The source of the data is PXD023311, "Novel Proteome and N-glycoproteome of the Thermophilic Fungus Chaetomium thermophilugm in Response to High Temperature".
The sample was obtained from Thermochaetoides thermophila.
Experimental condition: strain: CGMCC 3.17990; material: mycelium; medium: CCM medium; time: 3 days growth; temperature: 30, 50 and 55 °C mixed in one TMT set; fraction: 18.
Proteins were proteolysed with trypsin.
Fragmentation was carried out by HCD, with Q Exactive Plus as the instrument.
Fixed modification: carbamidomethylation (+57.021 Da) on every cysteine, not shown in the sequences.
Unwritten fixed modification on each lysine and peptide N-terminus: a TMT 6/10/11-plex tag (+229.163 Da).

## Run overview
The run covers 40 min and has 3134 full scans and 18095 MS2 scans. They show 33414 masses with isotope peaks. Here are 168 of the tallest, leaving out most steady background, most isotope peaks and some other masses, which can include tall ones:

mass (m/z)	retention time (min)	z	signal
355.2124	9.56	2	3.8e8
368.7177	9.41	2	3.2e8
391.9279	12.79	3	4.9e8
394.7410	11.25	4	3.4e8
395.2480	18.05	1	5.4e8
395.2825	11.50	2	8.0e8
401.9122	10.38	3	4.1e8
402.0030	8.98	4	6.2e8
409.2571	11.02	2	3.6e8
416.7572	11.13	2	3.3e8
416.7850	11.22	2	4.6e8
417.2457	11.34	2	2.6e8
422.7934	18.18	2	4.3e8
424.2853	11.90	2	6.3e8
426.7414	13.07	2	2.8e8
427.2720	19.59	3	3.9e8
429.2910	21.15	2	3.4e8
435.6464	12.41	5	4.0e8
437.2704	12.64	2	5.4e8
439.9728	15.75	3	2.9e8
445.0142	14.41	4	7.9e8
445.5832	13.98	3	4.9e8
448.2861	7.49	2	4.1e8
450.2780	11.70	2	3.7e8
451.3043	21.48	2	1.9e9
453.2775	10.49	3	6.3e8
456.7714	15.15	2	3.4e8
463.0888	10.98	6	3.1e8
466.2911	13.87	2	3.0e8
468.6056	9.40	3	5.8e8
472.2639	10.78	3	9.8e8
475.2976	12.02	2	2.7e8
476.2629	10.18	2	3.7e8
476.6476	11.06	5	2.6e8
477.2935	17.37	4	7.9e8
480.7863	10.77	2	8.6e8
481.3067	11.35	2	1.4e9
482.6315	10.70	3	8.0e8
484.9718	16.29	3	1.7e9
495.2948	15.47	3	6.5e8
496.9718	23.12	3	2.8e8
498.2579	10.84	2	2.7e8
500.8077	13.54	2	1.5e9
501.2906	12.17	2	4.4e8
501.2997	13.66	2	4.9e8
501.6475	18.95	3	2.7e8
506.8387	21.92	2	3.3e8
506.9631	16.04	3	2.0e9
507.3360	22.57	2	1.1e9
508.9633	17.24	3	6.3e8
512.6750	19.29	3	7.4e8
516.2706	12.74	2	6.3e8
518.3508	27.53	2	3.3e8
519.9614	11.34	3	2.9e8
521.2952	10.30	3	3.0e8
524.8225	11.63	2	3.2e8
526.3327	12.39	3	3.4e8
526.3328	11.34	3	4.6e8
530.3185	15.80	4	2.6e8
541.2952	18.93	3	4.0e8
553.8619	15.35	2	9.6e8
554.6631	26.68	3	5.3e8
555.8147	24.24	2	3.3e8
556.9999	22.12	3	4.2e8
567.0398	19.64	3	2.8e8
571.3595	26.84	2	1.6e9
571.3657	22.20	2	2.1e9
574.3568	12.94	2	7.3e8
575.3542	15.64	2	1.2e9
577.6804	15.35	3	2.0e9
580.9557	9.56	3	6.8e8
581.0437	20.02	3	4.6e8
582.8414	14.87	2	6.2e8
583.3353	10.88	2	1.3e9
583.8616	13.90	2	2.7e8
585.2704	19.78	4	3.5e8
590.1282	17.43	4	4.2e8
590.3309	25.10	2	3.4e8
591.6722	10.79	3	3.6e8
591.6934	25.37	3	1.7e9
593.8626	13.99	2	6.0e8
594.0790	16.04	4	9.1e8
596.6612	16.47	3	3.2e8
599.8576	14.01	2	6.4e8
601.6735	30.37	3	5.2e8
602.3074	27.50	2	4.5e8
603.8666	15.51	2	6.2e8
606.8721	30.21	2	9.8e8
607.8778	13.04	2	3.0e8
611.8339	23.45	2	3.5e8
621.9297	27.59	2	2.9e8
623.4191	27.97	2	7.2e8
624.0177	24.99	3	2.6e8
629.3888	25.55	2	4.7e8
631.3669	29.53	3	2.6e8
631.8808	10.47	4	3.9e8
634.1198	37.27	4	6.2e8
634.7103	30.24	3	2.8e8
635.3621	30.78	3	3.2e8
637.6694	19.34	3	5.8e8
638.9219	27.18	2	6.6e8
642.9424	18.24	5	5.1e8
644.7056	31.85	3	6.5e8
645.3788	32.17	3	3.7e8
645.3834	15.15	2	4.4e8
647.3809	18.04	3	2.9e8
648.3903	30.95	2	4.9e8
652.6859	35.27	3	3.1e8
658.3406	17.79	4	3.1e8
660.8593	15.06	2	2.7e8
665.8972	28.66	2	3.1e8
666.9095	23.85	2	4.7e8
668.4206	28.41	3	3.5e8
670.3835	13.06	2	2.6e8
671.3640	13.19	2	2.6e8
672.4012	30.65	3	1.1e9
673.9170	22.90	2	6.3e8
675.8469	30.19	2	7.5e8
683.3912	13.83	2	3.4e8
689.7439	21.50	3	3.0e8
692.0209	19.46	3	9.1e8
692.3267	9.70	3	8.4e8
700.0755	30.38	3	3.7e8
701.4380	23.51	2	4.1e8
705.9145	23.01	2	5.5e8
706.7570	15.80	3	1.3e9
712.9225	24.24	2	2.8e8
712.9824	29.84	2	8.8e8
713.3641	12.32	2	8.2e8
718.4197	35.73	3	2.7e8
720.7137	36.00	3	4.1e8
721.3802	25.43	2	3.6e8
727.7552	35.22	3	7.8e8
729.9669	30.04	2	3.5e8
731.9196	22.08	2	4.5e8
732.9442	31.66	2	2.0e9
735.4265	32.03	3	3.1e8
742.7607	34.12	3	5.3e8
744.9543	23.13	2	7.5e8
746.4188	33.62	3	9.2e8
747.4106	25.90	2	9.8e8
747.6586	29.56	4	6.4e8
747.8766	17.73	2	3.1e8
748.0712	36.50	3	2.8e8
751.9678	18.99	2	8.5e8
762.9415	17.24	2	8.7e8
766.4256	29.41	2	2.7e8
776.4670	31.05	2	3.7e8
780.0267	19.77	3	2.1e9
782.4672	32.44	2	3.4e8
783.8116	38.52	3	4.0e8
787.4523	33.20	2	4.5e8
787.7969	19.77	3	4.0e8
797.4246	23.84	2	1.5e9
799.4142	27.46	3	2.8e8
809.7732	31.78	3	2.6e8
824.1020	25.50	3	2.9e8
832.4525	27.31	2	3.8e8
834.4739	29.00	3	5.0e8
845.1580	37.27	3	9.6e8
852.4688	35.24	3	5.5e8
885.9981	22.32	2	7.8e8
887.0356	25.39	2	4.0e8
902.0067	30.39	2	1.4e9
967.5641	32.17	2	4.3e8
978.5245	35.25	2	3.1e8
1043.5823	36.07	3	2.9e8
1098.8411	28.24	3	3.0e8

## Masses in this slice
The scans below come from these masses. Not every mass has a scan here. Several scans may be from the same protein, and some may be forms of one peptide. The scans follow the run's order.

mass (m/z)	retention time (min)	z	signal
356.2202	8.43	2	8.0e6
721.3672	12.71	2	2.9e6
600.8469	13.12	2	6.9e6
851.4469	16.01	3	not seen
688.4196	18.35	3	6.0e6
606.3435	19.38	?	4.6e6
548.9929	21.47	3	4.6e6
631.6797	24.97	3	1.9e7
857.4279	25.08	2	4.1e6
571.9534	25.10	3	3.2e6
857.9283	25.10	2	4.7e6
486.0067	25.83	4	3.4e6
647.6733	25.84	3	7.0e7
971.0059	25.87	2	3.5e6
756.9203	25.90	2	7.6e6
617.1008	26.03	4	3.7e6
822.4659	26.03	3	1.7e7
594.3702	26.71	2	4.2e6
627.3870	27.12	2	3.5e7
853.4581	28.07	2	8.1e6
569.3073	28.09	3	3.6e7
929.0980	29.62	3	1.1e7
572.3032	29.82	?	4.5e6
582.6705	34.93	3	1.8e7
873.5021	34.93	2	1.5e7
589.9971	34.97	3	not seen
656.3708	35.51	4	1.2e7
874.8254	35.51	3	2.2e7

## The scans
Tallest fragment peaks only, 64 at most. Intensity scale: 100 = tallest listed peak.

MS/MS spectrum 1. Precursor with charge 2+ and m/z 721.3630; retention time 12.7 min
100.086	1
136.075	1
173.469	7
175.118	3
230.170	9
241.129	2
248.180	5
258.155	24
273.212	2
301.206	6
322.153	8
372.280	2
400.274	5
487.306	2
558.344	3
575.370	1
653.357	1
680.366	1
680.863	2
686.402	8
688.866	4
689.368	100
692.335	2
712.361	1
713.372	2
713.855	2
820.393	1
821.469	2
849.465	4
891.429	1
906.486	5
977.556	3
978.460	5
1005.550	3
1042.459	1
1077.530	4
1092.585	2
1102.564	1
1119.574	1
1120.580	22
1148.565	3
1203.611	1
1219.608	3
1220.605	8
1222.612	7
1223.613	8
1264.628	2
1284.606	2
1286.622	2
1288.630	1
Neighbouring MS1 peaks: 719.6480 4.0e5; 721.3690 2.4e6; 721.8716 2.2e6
Top hit: AVSAQYGVDM[Oxidation]R, fairly confident
Annotated peaks: y1 at 175.118 | y2 at 322.153 | y9 at 1042.459 | b1 at 301.206 | b2 at 400.274 | b3 at 487.306 | b4 at 558.344 | b5 at 686.402 | b6 at 849.465 | b7 at 906.486 | b8 at 1005.550 | b9 at 1120.580 | y2-CH4SO at 258.155 | y6-CH4SO at 692.335 | y7-CH4SO at 820.393 | y8-CH4SO at 891.429 | y9-CH4SO at 978.460 | y10-CH4SO at 1077.530 | b9-H2O at 1102.564 | b10-CH4SO at 1203.611 | a1 at 273.212 | a2 at 372.280 | a6 at 821.469 | a8 at 977.556 | a9 at 1092.585 | prec-CH4SO^2 at 689.368 | prec-H2O^2 at 712.361 | Imm-Y at 136.075 | cleaved tag at 230.170

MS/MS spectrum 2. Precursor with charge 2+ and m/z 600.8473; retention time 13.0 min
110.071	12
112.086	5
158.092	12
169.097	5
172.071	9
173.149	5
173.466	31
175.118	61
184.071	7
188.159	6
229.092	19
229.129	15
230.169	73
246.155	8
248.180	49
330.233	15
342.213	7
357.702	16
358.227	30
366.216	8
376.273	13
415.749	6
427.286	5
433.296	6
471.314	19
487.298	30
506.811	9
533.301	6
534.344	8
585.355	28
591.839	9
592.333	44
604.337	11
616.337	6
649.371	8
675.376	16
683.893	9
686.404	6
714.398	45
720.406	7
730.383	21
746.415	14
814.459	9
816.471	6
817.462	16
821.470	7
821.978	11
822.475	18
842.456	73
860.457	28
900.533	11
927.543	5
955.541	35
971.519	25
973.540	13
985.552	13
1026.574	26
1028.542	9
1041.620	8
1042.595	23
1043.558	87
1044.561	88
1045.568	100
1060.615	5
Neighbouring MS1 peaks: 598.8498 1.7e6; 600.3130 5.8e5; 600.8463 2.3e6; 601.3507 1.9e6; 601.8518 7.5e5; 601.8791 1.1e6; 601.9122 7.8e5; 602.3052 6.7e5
Top hit: QLNEQLAR, confident
Annotated peaks: y1 at 175.118 | y2 at 246.155 | y4 at 487.298 | y5 at 616.337 | y6 at 730.383 | b1 at 358.227 | b2 at 471.314 | b3 at 585.355 | b4 at 714.398 | b5 at 842.456 | b6 at 955.541 | b7 at 1026.574 | y1-NH3 at 158.092 | y2-NH3 at 229.129 | y3-NH3 at 342.213 | a1 at 330.233 | a4 at 686.404 | a5 at 814.459 | a6 at 927.543 | prec-H2O^2 at 591.839 | prec-NH3^2 at 592.333 | Imm-R-NH3 at 112.086 | cleaved tag at 230.169

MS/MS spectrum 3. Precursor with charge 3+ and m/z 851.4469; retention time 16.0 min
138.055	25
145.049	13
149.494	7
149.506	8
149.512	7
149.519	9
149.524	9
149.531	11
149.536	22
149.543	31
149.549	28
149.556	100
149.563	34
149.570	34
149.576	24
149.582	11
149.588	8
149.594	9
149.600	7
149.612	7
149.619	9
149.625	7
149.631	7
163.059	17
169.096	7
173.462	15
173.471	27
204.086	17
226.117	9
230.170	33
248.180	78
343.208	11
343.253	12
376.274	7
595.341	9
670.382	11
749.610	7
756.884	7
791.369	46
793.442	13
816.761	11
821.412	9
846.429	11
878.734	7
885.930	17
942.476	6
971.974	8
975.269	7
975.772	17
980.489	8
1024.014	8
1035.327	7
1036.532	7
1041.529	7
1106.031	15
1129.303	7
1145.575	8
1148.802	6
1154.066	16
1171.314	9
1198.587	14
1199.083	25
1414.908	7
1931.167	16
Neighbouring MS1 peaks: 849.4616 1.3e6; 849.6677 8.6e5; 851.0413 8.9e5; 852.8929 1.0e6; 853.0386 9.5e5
Top hit: not identified

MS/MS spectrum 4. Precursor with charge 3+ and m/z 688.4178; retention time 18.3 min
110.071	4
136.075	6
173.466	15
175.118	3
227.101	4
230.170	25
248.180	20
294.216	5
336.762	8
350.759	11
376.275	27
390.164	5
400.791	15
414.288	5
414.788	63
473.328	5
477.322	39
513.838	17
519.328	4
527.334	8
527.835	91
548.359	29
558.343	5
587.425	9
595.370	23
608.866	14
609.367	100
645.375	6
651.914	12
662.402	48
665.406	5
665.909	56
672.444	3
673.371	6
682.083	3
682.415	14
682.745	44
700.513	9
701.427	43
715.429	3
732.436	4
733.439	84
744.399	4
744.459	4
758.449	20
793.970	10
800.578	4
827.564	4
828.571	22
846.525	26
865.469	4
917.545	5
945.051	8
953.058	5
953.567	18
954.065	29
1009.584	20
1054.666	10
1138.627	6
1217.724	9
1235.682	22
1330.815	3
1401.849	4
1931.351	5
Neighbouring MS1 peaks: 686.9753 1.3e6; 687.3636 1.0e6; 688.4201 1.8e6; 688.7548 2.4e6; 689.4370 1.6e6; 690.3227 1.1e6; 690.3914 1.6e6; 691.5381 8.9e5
Top hit: KIQPEYIANATK, confident
Annotated peaks: y1 at 376.275 | y2 at 477.322 | y3 at 548.359 | y4 at 662.402 | y5 at 733.439 | y6 at 846.525 | y7 at 1009.584 | y8 at 1138.627 | y9 at 1235.682 | b1 at 587.425 | b1^2 at 294.216 | b2 at 700.513 | b2^2 at 350.759 | b3 at 828.571 | b3^2 at 414.788 | b5 at 1054.666 | b5^2 at 527.835 | b6 at 1217.724 | b6^2 at 609.367 | b7 at 1330.815 | b7^2 at 665.909 | b8 at 1401.849 | b8^2 at 701.427 | b9^2 at 758.449 | b10^2 at 793.970 | y4-NH3 at 645.375 | y5-H2O at 715.429 | y10-H2O^2 at 673.371 | b5-NH3^2 at 519.328 | a3 at 800.578 | prec-H2O^3 at 682.415 | prec-NH3^3 at 682.745 | internal-PE at 227.101 | internal-PEY at 390.164 | Imm-Y at 136.075 | cleaved tag at 230.170

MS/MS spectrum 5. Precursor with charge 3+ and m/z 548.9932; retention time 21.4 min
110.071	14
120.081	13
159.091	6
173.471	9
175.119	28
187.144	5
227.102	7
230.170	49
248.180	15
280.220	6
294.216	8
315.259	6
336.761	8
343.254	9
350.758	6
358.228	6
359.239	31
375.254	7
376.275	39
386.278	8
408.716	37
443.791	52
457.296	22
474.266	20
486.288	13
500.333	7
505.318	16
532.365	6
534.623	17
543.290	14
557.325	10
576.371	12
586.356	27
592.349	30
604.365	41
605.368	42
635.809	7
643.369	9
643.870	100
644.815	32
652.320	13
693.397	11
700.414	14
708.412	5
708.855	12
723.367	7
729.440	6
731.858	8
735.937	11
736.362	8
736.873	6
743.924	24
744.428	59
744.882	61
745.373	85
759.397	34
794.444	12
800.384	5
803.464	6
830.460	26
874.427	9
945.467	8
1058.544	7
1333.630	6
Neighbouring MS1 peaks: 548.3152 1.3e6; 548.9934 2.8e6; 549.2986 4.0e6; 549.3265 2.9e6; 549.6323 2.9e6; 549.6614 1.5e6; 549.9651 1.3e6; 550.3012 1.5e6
Top hit: KLADLGDDLAR, confident
Annotated peaks: y1 at 175.119 | y3 at 359.239 | y4 at 474.266 | y7 at 759.397 | y8 at 874.427 | y9 at 945.467 | y10 at 1058.544 | b1^2 at 294.216 | b2^2 at 350.758 | b3^2 at 386.278 | b4^2 at 443.791 | b5^2 at 500.333 | b7^2 at 586.356 | b8^2 at 643.870 | b9^2 at 700.414 | b10^2 at 735.937 | cleaved tag at 230.170

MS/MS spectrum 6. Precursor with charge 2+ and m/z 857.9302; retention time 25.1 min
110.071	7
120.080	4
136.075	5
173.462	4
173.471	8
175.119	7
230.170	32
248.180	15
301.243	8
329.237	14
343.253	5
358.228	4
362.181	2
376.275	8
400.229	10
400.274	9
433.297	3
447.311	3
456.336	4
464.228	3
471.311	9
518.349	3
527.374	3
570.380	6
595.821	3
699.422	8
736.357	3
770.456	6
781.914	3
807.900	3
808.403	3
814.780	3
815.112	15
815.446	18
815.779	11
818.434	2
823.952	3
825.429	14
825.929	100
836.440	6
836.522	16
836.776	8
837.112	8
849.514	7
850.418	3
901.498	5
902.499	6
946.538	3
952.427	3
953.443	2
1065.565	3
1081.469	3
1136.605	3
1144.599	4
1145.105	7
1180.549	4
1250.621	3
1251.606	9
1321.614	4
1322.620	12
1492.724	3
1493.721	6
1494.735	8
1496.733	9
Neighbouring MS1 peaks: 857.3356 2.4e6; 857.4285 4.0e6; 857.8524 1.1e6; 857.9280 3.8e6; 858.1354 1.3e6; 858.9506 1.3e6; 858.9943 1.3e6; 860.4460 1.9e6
Top hit: VAAVEAMYADM[Oxidation]AAR picked at isotope +1, confident
Annotated peaks: y1 at 175.119 | y4 at 464.228 | b1 at 329.237 | b2 at 400.274 | b3 at 471.311 | b4 at 570.380 | b5 at 699.422 | b6 at 770.456 | b7 at 901.498 | b10 at 1250.621 | y4-CH4SO at 400.229 | y13-CH4SO at 1321.614 | a1 at 301.243 | prec-CH4SO^2 at 825.429 | Imm-Y at 136.075 | cleaved tag at 230.170 | prec-CH4SO^2 M+1 at 825.929 | b7 M+1 at 902.499 | y13-CH4SO M+1 at 1322.620

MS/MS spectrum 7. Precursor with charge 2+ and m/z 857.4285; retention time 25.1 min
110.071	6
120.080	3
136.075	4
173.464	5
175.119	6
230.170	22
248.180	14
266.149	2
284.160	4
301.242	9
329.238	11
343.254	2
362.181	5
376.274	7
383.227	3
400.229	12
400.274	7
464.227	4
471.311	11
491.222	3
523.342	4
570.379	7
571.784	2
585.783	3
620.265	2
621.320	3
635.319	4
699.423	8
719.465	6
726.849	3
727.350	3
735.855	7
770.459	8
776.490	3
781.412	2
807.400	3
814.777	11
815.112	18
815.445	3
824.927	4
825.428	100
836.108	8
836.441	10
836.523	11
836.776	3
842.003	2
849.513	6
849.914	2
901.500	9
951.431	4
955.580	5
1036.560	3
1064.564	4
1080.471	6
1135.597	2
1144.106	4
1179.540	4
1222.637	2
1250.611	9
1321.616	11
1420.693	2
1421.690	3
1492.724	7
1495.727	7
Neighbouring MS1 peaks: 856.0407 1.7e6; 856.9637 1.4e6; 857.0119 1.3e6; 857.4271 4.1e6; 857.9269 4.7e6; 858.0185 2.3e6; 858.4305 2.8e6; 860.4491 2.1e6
Top hit: VAAVEAMYADM[Oxidation]AAR, confident
Annotated peaks: y1 at 175.119 | y4 at 464.227 | b1 at 329.238 | b2 at 400.274 | b3 at 471.311 | b4 at 570.379 | b5 at 699.423 | b6 at 770.459 | b7 at 901.500 | b8 at 1064.564 | b9 at 1135.597 | y4-CH4SO at 400.229 | y9-CH4SO at 951.431 | y10-CH4SO at 1080.471 | y11-CH4SO at 1179.540 | y13-CH4SO at 1321.616 | a1 at 301.242 | a8 at 1036.560 | prec-CH4SO^2 at 825.428 | Imm-Y at 136.075 | cleaved tag at 230.170

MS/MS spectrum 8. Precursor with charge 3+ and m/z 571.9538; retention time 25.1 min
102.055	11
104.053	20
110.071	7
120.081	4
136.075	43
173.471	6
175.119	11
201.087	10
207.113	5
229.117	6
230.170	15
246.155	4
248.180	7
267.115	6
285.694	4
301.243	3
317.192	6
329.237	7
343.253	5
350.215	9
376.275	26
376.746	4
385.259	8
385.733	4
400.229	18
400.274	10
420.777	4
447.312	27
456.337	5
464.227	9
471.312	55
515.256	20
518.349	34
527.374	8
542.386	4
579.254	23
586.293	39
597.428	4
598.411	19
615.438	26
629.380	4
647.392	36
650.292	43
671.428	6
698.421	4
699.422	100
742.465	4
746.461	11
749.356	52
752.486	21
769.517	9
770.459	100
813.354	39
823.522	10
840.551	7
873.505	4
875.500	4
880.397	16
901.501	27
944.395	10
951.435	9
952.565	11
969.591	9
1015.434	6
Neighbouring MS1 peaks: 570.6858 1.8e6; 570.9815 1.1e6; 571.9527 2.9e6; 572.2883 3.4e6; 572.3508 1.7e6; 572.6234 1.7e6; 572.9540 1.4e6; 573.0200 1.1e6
Same neutral mass as scan 7, at another charge and at about the same time. Recurring here: scan 7's b1, b2, b3, b5, b6, b7, y1 and y4.
Top hit: VAAVEAMYADM[Oxidation]AAR, confident
Annotated peaks: y1 at 175.119 | y2 at 246.155 | y3 at 317.192 | y4 at 464.227 | y5 at 579.254 | y6 at 650.292 | y7 at 813.354 | y8 at 944.395 | y9 at 1015.434 | b1 at 329.237 | b2 at 400.274 | b3 at 471.312 | b5 at 699.422 | b6 at 770.459 | b7 at 901.501 | y4-CH4SO at 400.229 | y5-CH4SO at 515.256 | y6-CH4SO at 586.293 | y7-CH4SO at 749.356 | y8-CH4SO at 880.397 | y9-CH4SO at 951.435 | a1 at 301.243 | a5 at 671.428 | a6 at 742.465 | a7 at 873.505 | internal-EA at 201.087 | internal-VE at 229.117 | Imm-E at 102.055 | Imm-M at 104.053 | Imm-Y at 136.075 | cleaved tag at 230.170

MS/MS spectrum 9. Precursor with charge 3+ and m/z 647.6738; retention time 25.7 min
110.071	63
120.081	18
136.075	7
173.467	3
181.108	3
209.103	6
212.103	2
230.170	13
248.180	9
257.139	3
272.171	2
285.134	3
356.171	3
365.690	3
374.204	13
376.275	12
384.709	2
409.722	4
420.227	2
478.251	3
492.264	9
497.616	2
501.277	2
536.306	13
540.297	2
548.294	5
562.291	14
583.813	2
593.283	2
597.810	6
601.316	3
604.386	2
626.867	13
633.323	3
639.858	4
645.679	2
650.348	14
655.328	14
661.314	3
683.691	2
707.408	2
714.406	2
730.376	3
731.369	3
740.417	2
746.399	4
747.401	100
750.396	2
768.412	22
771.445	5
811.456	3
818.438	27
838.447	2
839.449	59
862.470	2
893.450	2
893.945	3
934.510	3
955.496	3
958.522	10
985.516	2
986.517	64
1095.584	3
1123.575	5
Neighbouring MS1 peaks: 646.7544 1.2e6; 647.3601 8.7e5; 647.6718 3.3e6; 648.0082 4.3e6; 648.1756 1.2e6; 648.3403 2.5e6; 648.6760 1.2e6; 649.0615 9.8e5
Top hit: FDYLAFHAPNCK, confident
Annotated peaks: y1 at 376.275 | y2 at 536.306 | y3 at 650.348 | y4 at 747.401 | y4^2 at 374.204 | y5 at 818.438 | y5^2 at 409.722 | y6 at 955.496 | y6^2 at 478.251 | b2 at 492.264 | b3 at 655.328 | b4 at 768.412 | b5 at 839.449 | b6 at 986.517 | b7 at 1123.575 | b7^2 at 562.291 | b8^2 at 597.810 | y3-NH3 at 633.323 | y4-NH3 at 730.376 | y4-NH3^2 at 365.690 | b4-H2O at 750.396 | a4 at 740.417 | a5 at 811.456 | a6 at 958.522 | a7 at 1095.584 | internal-HA-CO at 181.108 | internal-HA at 209.103 | internal-PN at 212.103 | internal-FH-CO at 257.139 | internal-FH at 285.134 | internal-AFH at 356.171 | Imm-H at 110.071 | Imm-F at 120.081 | Imm-Y at 136.075 | cleaved tag at 230.170

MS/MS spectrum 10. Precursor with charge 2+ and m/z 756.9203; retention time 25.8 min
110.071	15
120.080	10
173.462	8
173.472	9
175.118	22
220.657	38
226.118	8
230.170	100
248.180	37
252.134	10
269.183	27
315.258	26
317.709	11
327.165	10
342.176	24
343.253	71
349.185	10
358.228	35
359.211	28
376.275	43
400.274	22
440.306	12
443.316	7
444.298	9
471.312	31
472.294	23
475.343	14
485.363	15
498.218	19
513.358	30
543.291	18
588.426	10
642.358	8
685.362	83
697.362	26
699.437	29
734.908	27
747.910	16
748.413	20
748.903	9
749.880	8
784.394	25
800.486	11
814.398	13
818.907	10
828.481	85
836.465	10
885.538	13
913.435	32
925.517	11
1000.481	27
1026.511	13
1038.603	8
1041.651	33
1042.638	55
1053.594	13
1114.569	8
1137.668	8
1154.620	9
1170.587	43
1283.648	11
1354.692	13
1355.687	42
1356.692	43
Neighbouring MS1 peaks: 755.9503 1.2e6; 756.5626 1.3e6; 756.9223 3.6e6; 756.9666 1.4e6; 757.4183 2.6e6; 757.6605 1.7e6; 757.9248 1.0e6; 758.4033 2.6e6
Top hit: LGLWEPQTPSR, confident
Annotated peaks: y1 at 175.118 | y6 at 685.362 | y7 at 814.398 | y8 at 1000.481 | y10 at 1170.587 | b1 at 343.253 | b2 at 400.274 | b3 at 513.358 | b4 at 699.437 | b5 at 828.481 | b7 at 1053.594 | y3-NH3 at 342.176 | a1 at 315.258 | a3 at 485.363 | a5 at 800.486 | prec-H2O^2 at 747.910 | prec-NH3^2 at 748.413 | internal-PQT at 327.165 | cleaved tag at 230.170

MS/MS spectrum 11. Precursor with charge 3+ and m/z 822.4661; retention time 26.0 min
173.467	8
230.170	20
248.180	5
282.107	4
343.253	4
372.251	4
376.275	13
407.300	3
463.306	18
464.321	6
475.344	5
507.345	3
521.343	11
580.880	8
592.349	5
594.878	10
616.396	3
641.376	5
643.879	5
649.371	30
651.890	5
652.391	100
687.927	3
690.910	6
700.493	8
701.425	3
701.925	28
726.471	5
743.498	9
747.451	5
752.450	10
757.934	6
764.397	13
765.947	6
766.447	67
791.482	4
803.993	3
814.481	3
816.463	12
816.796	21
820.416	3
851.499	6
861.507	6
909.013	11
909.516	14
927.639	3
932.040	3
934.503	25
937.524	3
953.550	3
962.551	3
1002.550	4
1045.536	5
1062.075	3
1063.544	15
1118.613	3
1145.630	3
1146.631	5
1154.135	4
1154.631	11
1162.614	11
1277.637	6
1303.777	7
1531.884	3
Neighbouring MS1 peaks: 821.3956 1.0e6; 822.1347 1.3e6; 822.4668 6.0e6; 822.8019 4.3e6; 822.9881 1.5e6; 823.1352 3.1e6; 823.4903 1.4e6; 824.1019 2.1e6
Top hit: IKLNNFDVELGDGESK, confident
Annotated peaks: y1 at 376.275 | y2 at 463.306 | y3 at 592.349 | y4 at 649.371 | y5 at 764.397 | y7 at 934.503 | y8 at 1063.544 | y9 at 1162.614 | y10 at 1277.637 | y15^2 at 1062.075 | b1 at 343.253 | b3^2 at 407.300 | b4 at 927.639 | b4^2 at 464.321 | b5^2 at 521.343 | b6^2 at 594.878 | b7 at 1303.777 | b7^2 at 652.391 | b8^2 at 701.925 | b9 at 1531.884 | b9^2 at 766.447 | b11^2 at 851.499 | b12^2 at 909.013 | b13^2 at 937.524 | y8-H2O at 1045.536 | b7-NH3^2 at 643.879 | b9-NH3^2 at 757.934 | b10-NH3^2 at 814.481 | prec-H2O^3 at 816.463 | prec-NH3^3 at 816.796 | cleaved tag at 230.170 | b12^2 M+1 at 909.516

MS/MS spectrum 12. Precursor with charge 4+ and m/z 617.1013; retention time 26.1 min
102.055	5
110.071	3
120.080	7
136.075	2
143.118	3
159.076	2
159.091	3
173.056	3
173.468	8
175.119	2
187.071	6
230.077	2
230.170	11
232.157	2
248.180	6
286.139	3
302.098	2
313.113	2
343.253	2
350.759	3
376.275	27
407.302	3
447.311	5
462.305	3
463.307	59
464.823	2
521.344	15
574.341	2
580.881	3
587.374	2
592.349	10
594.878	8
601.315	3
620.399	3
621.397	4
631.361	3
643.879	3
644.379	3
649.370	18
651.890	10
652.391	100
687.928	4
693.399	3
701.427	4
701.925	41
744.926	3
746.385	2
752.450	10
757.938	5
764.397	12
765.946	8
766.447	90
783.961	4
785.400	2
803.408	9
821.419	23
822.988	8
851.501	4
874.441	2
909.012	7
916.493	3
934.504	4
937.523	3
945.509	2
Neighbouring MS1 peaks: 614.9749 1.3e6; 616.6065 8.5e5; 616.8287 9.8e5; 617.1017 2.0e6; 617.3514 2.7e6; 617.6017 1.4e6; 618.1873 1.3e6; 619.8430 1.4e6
The same neutral mass as scan 11, at another charge and at about the same time. Shared peaks include scan 11's b12^2, b13^2, y1, y2, y3, y4, y5 and y7.
Top hit: IKLNNFDVELGDGESK, confident
Annotated peaks: y1 at 376.275 | y2 at 463.307 | y2^2 at 232.157 | y3 at 592.349 | y4 at 649.370 | y5 at 764.397 | y6 at 821.419 | y7 at 934.504 | b1 at 343.253 | b2^2 at 350.759 | b3^2 at 407.302 | b5^2 at 521.344 | b6^2 at 594.878 | b7^2 at 652.391 | b8^2 at 701.925 | b9^2 at 766.447 | b10^2 at 822.988 | b11^2 at 851.501 | b12^2 at 909.012 | b13^2 at 937.523 | y3-H2O at 574.341 | y4-H2O at 631.361 | y5-H2O at 746.385 | y6-H2O at 803.408 | y7-H2O at 916.493 | y14-H2O^2 at 874.441 | b7-NH3^2 at 643.879 | b9-NH3^2 at 757.938 | internal-GE-CO at 159.076 | internal-GD at 173.056 | internal-GE at 187.071 | internal-GDG at 230.077 | internal-LGD at 286.139 | internal-DGE at 302.098 | Imm-E at 102.055 | Imm-F at 120.080 | cleaved tag at 230.170 | b7-NH3^2 M+1 at 644.379

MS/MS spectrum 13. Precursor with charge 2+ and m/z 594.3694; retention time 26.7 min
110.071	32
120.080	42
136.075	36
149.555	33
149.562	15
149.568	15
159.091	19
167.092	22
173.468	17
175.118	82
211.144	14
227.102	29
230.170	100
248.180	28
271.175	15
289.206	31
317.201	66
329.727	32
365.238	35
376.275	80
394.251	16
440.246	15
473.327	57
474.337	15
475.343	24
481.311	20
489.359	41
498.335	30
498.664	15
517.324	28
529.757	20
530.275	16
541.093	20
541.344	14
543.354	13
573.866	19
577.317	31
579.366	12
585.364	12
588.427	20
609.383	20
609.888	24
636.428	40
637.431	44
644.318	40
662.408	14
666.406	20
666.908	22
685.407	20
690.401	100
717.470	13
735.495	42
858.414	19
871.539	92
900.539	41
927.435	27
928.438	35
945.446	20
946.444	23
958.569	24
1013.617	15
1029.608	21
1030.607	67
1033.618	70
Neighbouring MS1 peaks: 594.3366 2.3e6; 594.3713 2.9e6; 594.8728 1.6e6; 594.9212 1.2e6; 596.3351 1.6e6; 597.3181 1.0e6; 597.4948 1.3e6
Top hit: SPYLPLIR, confident
Annotated peaks: y1 at 175.118 | y4 at 498.335 | y7 at 871.539 | b1 at 317.201 | b3 at 577.317 | b4 at 690.401 | b6 at 900.539 | b7 at 1013.617 | y2-NH3 at 271.175 | y4-NH3 at 481.311 | a1 at 289.206 | a4 at 662.408 | prec-H2O^2 at 585.364 | Imm-Y at 136.075 | cleaved tag at 230.170

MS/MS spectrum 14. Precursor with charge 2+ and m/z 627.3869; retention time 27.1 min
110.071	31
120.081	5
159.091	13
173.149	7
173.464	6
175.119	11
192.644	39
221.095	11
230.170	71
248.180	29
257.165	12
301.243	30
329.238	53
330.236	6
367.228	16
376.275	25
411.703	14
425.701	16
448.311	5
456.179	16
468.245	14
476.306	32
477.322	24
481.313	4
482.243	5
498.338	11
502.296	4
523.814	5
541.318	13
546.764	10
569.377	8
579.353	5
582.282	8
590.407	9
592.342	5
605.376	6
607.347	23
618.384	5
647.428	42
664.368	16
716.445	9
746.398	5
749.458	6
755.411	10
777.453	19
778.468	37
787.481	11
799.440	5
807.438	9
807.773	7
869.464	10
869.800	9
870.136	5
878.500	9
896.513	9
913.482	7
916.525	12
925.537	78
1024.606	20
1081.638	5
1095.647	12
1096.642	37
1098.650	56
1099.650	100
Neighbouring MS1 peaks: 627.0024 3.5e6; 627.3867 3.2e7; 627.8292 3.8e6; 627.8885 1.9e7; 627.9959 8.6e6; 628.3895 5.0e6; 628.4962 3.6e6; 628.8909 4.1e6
Top hit: VFMGLTK, confident
Annotated peaks: y1 at 376.275 | y2 at 477.322 | y3 at 590.407 | y4 at 647.428 | y5 at 778.468 | y6 at 925.537 | b1 at 329.238 | b2 at 476.306 | b3 at 607.347 | b4 at 664.368 | b5 at 777.453 | b6 at 878.500 | a1 at 301.243 | a2 at 448.311 | a3 at 579.353 | a5 at 749.458 | prec-H2O^2 at 618.384 | Imm-F at 120.081 | cleaved tag at 230.170

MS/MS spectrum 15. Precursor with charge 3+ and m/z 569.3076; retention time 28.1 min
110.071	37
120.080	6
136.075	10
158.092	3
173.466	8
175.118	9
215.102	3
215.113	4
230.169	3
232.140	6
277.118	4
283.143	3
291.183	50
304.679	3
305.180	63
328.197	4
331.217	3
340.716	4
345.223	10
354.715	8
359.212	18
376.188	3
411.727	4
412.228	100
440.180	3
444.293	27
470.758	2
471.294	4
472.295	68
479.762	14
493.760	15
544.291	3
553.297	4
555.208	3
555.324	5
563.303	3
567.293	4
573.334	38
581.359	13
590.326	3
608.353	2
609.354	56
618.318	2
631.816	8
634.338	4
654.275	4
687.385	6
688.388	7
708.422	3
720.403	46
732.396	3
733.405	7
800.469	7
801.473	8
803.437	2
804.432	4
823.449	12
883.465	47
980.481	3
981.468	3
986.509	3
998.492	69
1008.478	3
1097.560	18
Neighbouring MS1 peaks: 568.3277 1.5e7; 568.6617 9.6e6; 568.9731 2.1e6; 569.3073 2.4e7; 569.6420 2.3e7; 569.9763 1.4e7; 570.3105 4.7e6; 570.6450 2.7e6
Top hit: ELHVDYFEVLGR, confident
Annotated peaks: y1 at 175.118 | y2 at 232.140 | y3 at 345.223 | y4 at 444.293 | y5 at 573.334 | y6 at 720.403 | y7 at 883.465 | y8 at 998.492 | y9 at 1097.560 | b1 at 359.212 | b2 at 472.295 | b3 at 609.354 | b3^2 at 305.180 | b4 at 708.422 | b4^2 at 354.715 | b5 at 823.449 | b5^2 at 412.228 | b6 at 986.509 | b6^2 at 493.760 | b7^2 at 567.293 | b8^2 at 631.816 | y1-NH3 at 158.092 | y2-NH3 at 215.113 | y3-NH3 at 328.197 | y5-H2O at 555.324 | y8-H2O at 980.481 | y8-NH3 at 981.468 | a1 at 331.217 | a3 at 581.359 | prec-H2O^3 at 563.303 | internal-VD at 215.102 | internal-FE at 277.118 | internal-FEV at 376.188 | internal-YFE at 440.180 | internal-DYFE at 555.208 | Imm-H at 110.071 | Imm-F at 120.080 | Imm-Y at 136.075 | cleaved tag at 230.169
Apparently also in the isolation window: ITDGALVAAATLSNR, 3+, precursor 567.99. Ions: y5 at 590.326 | b5 at 687.385 | y7 at 732.396 | b6 at 800.469 | y8 at 803.437

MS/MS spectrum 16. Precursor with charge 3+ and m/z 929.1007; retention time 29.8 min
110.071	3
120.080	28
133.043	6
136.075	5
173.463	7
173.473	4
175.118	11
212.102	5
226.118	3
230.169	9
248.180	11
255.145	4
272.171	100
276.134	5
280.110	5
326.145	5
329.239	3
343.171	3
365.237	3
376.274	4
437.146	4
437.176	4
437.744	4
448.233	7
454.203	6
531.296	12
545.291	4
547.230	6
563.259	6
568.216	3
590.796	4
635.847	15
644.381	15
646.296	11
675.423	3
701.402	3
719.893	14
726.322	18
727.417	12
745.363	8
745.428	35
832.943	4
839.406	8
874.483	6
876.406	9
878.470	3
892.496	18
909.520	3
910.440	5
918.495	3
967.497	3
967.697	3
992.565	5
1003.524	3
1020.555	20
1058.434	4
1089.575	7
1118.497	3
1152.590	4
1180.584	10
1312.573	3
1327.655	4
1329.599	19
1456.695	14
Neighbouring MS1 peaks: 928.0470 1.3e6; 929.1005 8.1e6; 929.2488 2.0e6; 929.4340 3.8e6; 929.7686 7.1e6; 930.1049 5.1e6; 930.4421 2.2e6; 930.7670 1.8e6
Top hit: VSDLTFQCFEPNNQMVVCDPR, confident
Annotated peaks: y1 at 175.118 | y2 at 272.171 | y4 at 547.230 | y5 at 646.296 | y6 at 745.363 | y7 at 876.406 | y9 at 1118.497 | y11 at 1329.599 | b1 at 329.239 | b3 at 531.296 | b4 at 644.381 | b5 at 745.428 | b6 at 892.496 | b7 at 1020.555 | b8 at 1180.584 | b9 at 1327.655 | b10 at 1456.695 | y2-NH3 at 255.145 | y11-NH3 at 1312.573 | b5-H2O at 727.417 | b6-H2O at 874.483 | b7-NH3 at 1003.524 | a7 at 992.565 | a8 at 1152.590 | internal-PN at 212.102 | internal-FQ at 276.134 | internal-PNN at 326.145 | internal-CFE at 437.146 | internal-PNNQ at 454.203 | Imm-F at 120.080 | Imm-C(cam) at 133.043 | cleaved tag at 230.169

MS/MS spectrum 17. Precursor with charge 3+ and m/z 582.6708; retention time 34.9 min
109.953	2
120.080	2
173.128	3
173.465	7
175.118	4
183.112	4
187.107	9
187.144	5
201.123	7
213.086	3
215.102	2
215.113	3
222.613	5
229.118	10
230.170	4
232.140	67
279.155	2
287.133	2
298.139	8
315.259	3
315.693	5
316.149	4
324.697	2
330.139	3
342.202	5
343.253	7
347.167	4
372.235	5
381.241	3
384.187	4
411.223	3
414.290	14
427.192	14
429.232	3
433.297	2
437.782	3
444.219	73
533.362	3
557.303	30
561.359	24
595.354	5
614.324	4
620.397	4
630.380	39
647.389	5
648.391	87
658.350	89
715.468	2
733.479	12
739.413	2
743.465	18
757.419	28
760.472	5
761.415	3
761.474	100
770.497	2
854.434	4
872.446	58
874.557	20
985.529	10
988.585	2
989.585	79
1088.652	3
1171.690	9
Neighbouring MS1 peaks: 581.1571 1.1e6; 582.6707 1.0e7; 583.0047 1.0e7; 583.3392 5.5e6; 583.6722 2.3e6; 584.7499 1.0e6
Top hit: IAFSLLDVTLPDGR, confident
Annotated peaks: y1 at 175.118 | y2 at 232.140 | y3 at 347.167 | y4 at 444.219 | y4^2 at 222.613 | y5 at 557.303 | y5^2 at 279.155 | y6 at 658.350 | y7 at 757.419 | y8 at 872.446 | y9 at 985.529 | b1 at 343.253 | b2 at 414.290 | b3 at 561.359 | b4 at 648.391 | b5 at 761.474 | b6 at 874.557 | b7 at 989.585 | b8 at 1088.652 | y2-NH3 at 215.113 | y3-NH3 at 330.139 | y4-NH3 at 427.192 | y7-H2O at 739.413 | y8-H2O at 854.434 | b4-H2O at 630.380 | b5-H2O at 743.465 | b9-H2O at 1171.690 | a1 at 315.259 | a3 at 533.362 | a4 at 620.397 | a5 at 733.479 | internal-SL-CO at 173.128 | internal-SL-H2O at 183.112 | internal-DV-CO at 187.107 | internal-SL at 201.123 | internal-PD at 213.086 | internal-DV at 215.102 | internal-LD at 229.118 | internal-DVT-H2O at 298.139 | internal-DVT at 316.149 | internal-LLD at 342.202 | internal-SLLD at 429.232 | Imm-F at 120.080 | cleaved tag at 230.170

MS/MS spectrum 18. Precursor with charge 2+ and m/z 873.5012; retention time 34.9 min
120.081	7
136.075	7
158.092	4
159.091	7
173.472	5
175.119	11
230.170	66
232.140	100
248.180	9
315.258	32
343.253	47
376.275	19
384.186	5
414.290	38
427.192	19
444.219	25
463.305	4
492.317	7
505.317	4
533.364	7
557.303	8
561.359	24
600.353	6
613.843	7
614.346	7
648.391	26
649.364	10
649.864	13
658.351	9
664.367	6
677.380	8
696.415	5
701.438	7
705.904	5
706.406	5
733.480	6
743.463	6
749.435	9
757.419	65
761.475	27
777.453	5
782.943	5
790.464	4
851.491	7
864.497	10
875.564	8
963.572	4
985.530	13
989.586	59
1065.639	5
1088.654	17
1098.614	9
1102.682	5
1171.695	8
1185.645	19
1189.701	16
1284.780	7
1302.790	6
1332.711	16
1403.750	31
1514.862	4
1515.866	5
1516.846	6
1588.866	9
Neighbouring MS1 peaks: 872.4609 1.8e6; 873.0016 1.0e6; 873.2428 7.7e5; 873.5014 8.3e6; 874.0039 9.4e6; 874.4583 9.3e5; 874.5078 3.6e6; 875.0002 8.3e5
The same neutral mass as scan 17, at another charge and at about the same time. Shared peaks include that scan's b8, y1, y2, y4, y5, y6, y7 and y9.
Top hit: IAFSLLDVTLPDGR, confident
Annotated peaks: y1 at 175.119 | y2 at 232.140 | y4 at 444.219 | y5 at 557.303 | y6 at 658.351 | y7 at 757.419 | y9 at 985.530 | y10 at 1098.614 | y11 at 1185.645 | y12 at 1332.711 | y13 at 1403.750 | b1 at 343.253 | b2 at 414.290 | b3 at 561.359 | b4 at 648.391 | b5 at 761.475 | b7 at 989.586 | b8 at 1088.654 | b9 at 1189.701 | b10 at 1302.790 | b12 at 1514.862 | y1-NH3 at 158.092 | y4-NH3 at 427.192 | b5-H2O at 743.463 | b9-H2O at 1171.695 | b10-H2O at 1284.780 | a1 at 315.258 | a3 at 533.364 | a5 at 733.480 | prec-H2O^2 at 864.497 | Imm-F at 120.081 | cleaved tag at 230.170 | b12 M+1 at 1515.866

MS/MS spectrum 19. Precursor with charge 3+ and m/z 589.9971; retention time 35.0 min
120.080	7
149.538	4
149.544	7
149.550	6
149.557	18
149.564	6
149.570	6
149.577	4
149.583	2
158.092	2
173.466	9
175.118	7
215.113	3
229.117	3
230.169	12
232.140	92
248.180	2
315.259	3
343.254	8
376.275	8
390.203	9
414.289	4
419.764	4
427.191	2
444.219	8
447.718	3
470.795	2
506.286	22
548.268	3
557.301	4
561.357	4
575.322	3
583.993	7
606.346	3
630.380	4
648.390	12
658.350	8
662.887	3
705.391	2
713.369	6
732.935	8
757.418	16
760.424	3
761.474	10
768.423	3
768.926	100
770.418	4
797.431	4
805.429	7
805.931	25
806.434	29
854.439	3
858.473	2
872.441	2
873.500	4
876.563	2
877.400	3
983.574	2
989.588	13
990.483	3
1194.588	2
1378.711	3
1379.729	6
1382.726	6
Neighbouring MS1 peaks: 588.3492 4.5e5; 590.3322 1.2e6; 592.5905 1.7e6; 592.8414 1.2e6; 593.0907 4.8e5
Relative to scan 17, the neutral mass is about 21.98 Da heavier. Shared peaks include scan 17's b4, b5, y1, y2, y4, y5, y6 and y7.
Top hit: IAFSLLDVTLPDGR plus a sodium ion in place of a proton (+21.982 Da), site not determined, fairly confident
Annotated peaks: y1 at 175.118 | y2 at 232.140 | y4 at 444.219 | y5 at 557.301 | y6 at 658.350 | y7 at 757.418 | y8^2 at 447.718 | y13^2 at 713.369 | b1 at 343.254 | b2 at 414.289 | b3 at 561.357 | b4 at 648.390 | b5 at 761.474 | y1-NH3 at 158.092 | y2-NH3 at 215.113 | y4-NH3 at 427.191 | y8-NH3 at 877.400 | y9-NH3 at 990.483 | b4-H2O at 630.380 | a1 at 315.259 | prec-H2O^3 at 583.993 | Imm-F at 120.080 | cleaved tag at 230.169

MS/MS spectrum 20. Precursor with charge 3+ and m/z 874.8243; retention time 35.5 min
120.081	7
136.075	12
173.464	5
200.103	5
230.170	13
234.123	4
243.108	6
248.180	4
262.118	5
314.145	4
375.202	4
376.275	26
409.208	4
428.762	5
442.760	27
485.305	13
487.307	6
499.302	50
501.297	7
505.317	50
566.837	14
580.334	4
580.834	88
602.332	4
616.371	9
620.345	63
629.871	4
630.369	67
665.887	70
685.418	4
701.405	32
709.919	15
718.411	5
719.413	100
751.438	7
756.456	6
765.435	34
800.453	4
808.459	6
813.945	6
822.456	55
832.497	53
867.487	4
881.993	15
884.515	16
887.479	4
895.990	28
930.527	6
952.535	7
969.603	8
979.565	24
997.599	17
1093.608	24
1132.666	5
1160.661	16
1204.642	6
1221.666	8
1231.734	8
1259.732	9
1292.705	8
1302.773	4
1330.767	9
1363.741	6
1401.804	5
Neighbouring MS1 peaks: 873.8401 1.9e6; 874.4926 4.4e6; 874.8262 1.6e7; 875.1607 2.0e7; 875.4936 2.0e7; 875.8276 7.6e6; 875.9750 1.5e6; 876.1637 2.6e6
Top hit: RDALAQLYVAAQNFIVDEK, confident
Annotated peaks: y1 at 376.275 | y2 at 505.317 | y3 at 620.345 | y4 at 719.413 | y5 at 832.497 | y6 at 979.565 | y7 at 1093.608 | y8 at 1221.666 | y9 at 1292.705 | y10 at 1363.741 | b2 at 501.297 | b4 at 685.418 | b5 at 756.456 | b6 at 884.515 | b6^2 at 442.760 | b7 at 997.599 | b7^2 at 499.302 | b8 at 1160.661 | b8^2 at 580.834 | b9 at 1259.732 | b9^2 at 630.369 | b10 at 1330.767 | b10^2 at 665.887 | b11 at 1401.804 | b11^2 at 701.405 | b12^2 at 765.435 | b13^2 at 822.456 | b14^2 at 895.990 | b15^2 at 952.535 | y2-H2O at 487.307 | y3-H2O at 602.332 | y8-NH3 at 1204.642 | b6-NH3 at 867.487 | b13-NH3^2 at 813.945 | b14-NH3^2 at 887.479 | a7 at 969.603 | a8 at 1132.666 | a9 at 1231.734 | a10 at 1302.773 | internal-AQ at 200.103 | internal-NF-CO at 234.123 | internal-QN at 243.108 | internal-NF at 262.118 | internal-AQN at 314.145 | internal-NFI at 375.202 | Imm-F at 120.081 | Imm-Y at 136.075 | cleaved tag at 230.170

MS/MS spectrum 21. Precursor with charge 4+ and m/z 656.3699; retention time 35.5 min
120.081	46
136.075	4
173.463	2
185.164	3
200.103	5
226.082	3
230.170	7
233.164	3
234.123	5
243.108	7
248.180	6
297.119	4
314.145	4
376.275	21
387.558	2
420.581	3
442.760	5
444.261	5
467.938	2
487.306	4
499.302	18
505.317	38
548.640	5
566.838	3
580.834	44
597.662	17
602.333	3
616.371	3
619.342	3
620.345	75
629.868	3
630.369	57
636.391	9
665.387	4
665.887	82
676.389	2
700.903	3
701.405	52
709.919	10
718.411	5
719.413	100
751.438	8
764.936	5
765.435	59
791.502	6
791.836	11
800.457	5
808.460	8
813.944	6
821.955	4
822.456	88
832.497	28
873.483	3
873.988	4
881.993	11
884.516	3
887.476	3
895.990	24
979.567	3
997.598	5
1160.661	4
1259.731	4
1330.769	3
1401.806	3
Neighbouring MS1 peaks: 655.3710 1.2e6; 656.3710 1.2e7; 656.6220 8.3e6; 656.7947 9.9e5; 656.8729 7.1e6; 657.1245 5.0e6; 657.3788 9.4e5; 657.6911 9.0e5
Same neutral mass as scan 20, in a different charge state and at about the same time. Recurring here: scan 20's b13^2, b14^2, y1, y2, y3, y4, y5 and y6.
Top hit: RDALAQLYVAAQNFIVDEK, confident
Annotated peaks: y1 at 376.275 | y2 at 505.317 | y3 at 620.345 | y4 at 719.413 | y5 at 832.497 | y6 at 979.567 | b6 at 884.516 | b6^2 at 442.760 | b7 at 997.598 | b7^2 at 499.302 | b8 at 1160.661 | b8^2 at 580.834 | b9 at 1259.731 | b9^2 at 630.369 | b10 at 1330.769 | b10^2 at 665.887 | b11 at 1401.806 | b11^2 at 701.405 | b12^2 at 765.435 | b13^2 at 822.456 | b14^2 at 895.990 | y2-H2O at 487.306 | y3-H2O at 602.333 | b13-NH3^2 at 813.944 | b14-NH3^2 at 887.476 | internal-AQ at 200.103 | internal-QN at 243.108 | internal-AQN at 314.145 | Imm-F at 120.081 | Imm-Y at 136.075 | cleaved tag at 230.170

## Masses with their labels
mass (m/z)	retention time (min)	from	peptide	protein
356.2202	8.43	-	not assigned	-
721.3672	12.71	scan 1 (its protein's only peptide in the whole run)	AVSAQYGVDM[Oxidation]R	37S ribosomal protein S35, mitochondrial (G0S0V6) (rests on one peptide)
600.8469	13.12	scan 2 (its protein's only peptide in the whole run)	QLNEQLAR	Putative cell fusion protein (G0S1S1) (rests on one peptide)
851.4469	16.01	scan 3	not assigned	-
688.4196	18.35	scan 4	KIQPEYIANATK	Uncharacterized protein (G0SBX2)
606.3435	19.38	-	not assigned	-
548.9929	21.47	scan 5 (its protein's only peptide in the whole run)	KLADLGDDLAR	WW domain-containing protein (G0SI52) (rests on one peptide)
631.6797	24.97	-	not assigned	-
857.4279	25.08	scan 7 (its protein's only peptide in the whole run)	VAAVEAMYADM[Oxidation]AAR	60S ribosomal protein L20 (G0SCE2) (rests on one peptide)
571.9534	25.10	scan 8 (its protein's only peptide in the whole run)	VAAVEAMYADM[Oxidation]AAR	60S ribosomal protein L20 (G0SCE2) (rests on one peptide)
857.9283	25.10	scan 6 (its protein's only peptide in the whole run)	VAAVEAMYADM[Oxidation]AAR picked at isotope +1	60S ribosomal protein L20 (G0SCE2) (rests on one peptide)
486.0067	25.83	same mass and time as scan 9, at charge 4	FDYLAFHAPNCK	Hydroxymethylglutaryl-CoA synthase (G0S8X1)
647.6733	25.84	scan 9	FDYLAFHAPNCK	Hydroxymethylglutaryl-CoA synthase (G0S8X1)
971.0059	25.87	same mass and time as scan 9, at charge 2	FDYLAFHAPNCK	Hydroxymethylglutaryl-CoA synthase (G0S8X1)
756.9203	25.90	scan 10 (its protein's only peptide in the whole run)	LGLWEPQTPSR	L-lactate dehydrogenase (cytochrome) (G0RZP5) (rests on one peptide)
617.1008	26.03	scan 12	IKLNNFDVELGDGESK	asparagine--tRNA ligase (G0SHG6)
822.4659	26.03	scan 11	IKLNNFDVELGDGESK	asparagine--tRNA ligase (G0SHG6)
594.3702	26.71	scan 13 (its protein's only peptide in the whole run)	SPYLPLIR	Armadillo-like helical domain-containing protein (G0RYX8) (rests on one peptide)
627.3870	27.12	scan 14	VFMGLTK	Hydroxymethylglutaryl-CoA synthase (G0S8X1)
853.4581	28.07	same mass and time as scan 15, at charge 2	ELHVDYFEVLGR	asparagine--tRNA ligase (G0SHG6)
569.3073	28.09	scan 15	ELHVDYFEVLGR	asparagine--tRNA ligase (G0SHG6)
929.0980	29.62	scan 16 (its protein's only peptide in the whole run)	VSDLTFQCFEPNNQMVVCDPR	Tubulin alpha chain (G0SHT4) (rests on one peptide)
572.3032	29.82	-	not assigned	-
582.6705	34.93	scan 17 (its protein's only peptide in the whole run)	IAFSLLDVTLPDGR	protein-histidine N-methyltransferase (G0SF63) (rests on one peptide)
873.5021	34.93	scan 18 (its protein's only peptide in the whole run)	IAFSLLDVTLPDGR	protein-histidine N-methyltransferase (G0SF63) (rests on one peptide)
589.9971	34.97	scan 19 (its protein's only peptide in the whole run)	IAFSLLDVTLPDGR and a sodium ion in place of a proton (+21.982 Da), position not fixed by the fragments	protein-histidine N-methyltransferase (G0SF63) (rests on one peptide)
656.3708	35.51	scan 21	RDALAQLYVAAQNFIVDEK	Uncharacterized protein (G0SBX2)
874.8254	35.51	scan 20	RDALAQLYVAAQNFIVDEK	Uncharacterized protein (G0SBX2)

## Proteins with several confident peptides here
- Scans 4, 20 and 21: 2 peptides of Uncharacterized protein (CTHT_0055110, G0SBX2, Chaetomium thermophilum). These scans cover residues 111-122 and 239-257 of its 334 residues.
- Scans 9 and 14: 2 peptides of Hydroxymethylglutaryl-CoA synthase (CTHT_0043740, G0S8X1, Chaetomium thermophilum). These scans cover residues 280-291 and 338-344 of its 483 residues.
- Scans 11, 12 and 15: 2 peptides of asparagine--tRNA ligase (CTHT_0069950, G0SHG6, Chaetomium thermophilum). These scans cover residues 140-155 and 231-242 of its 587 residues.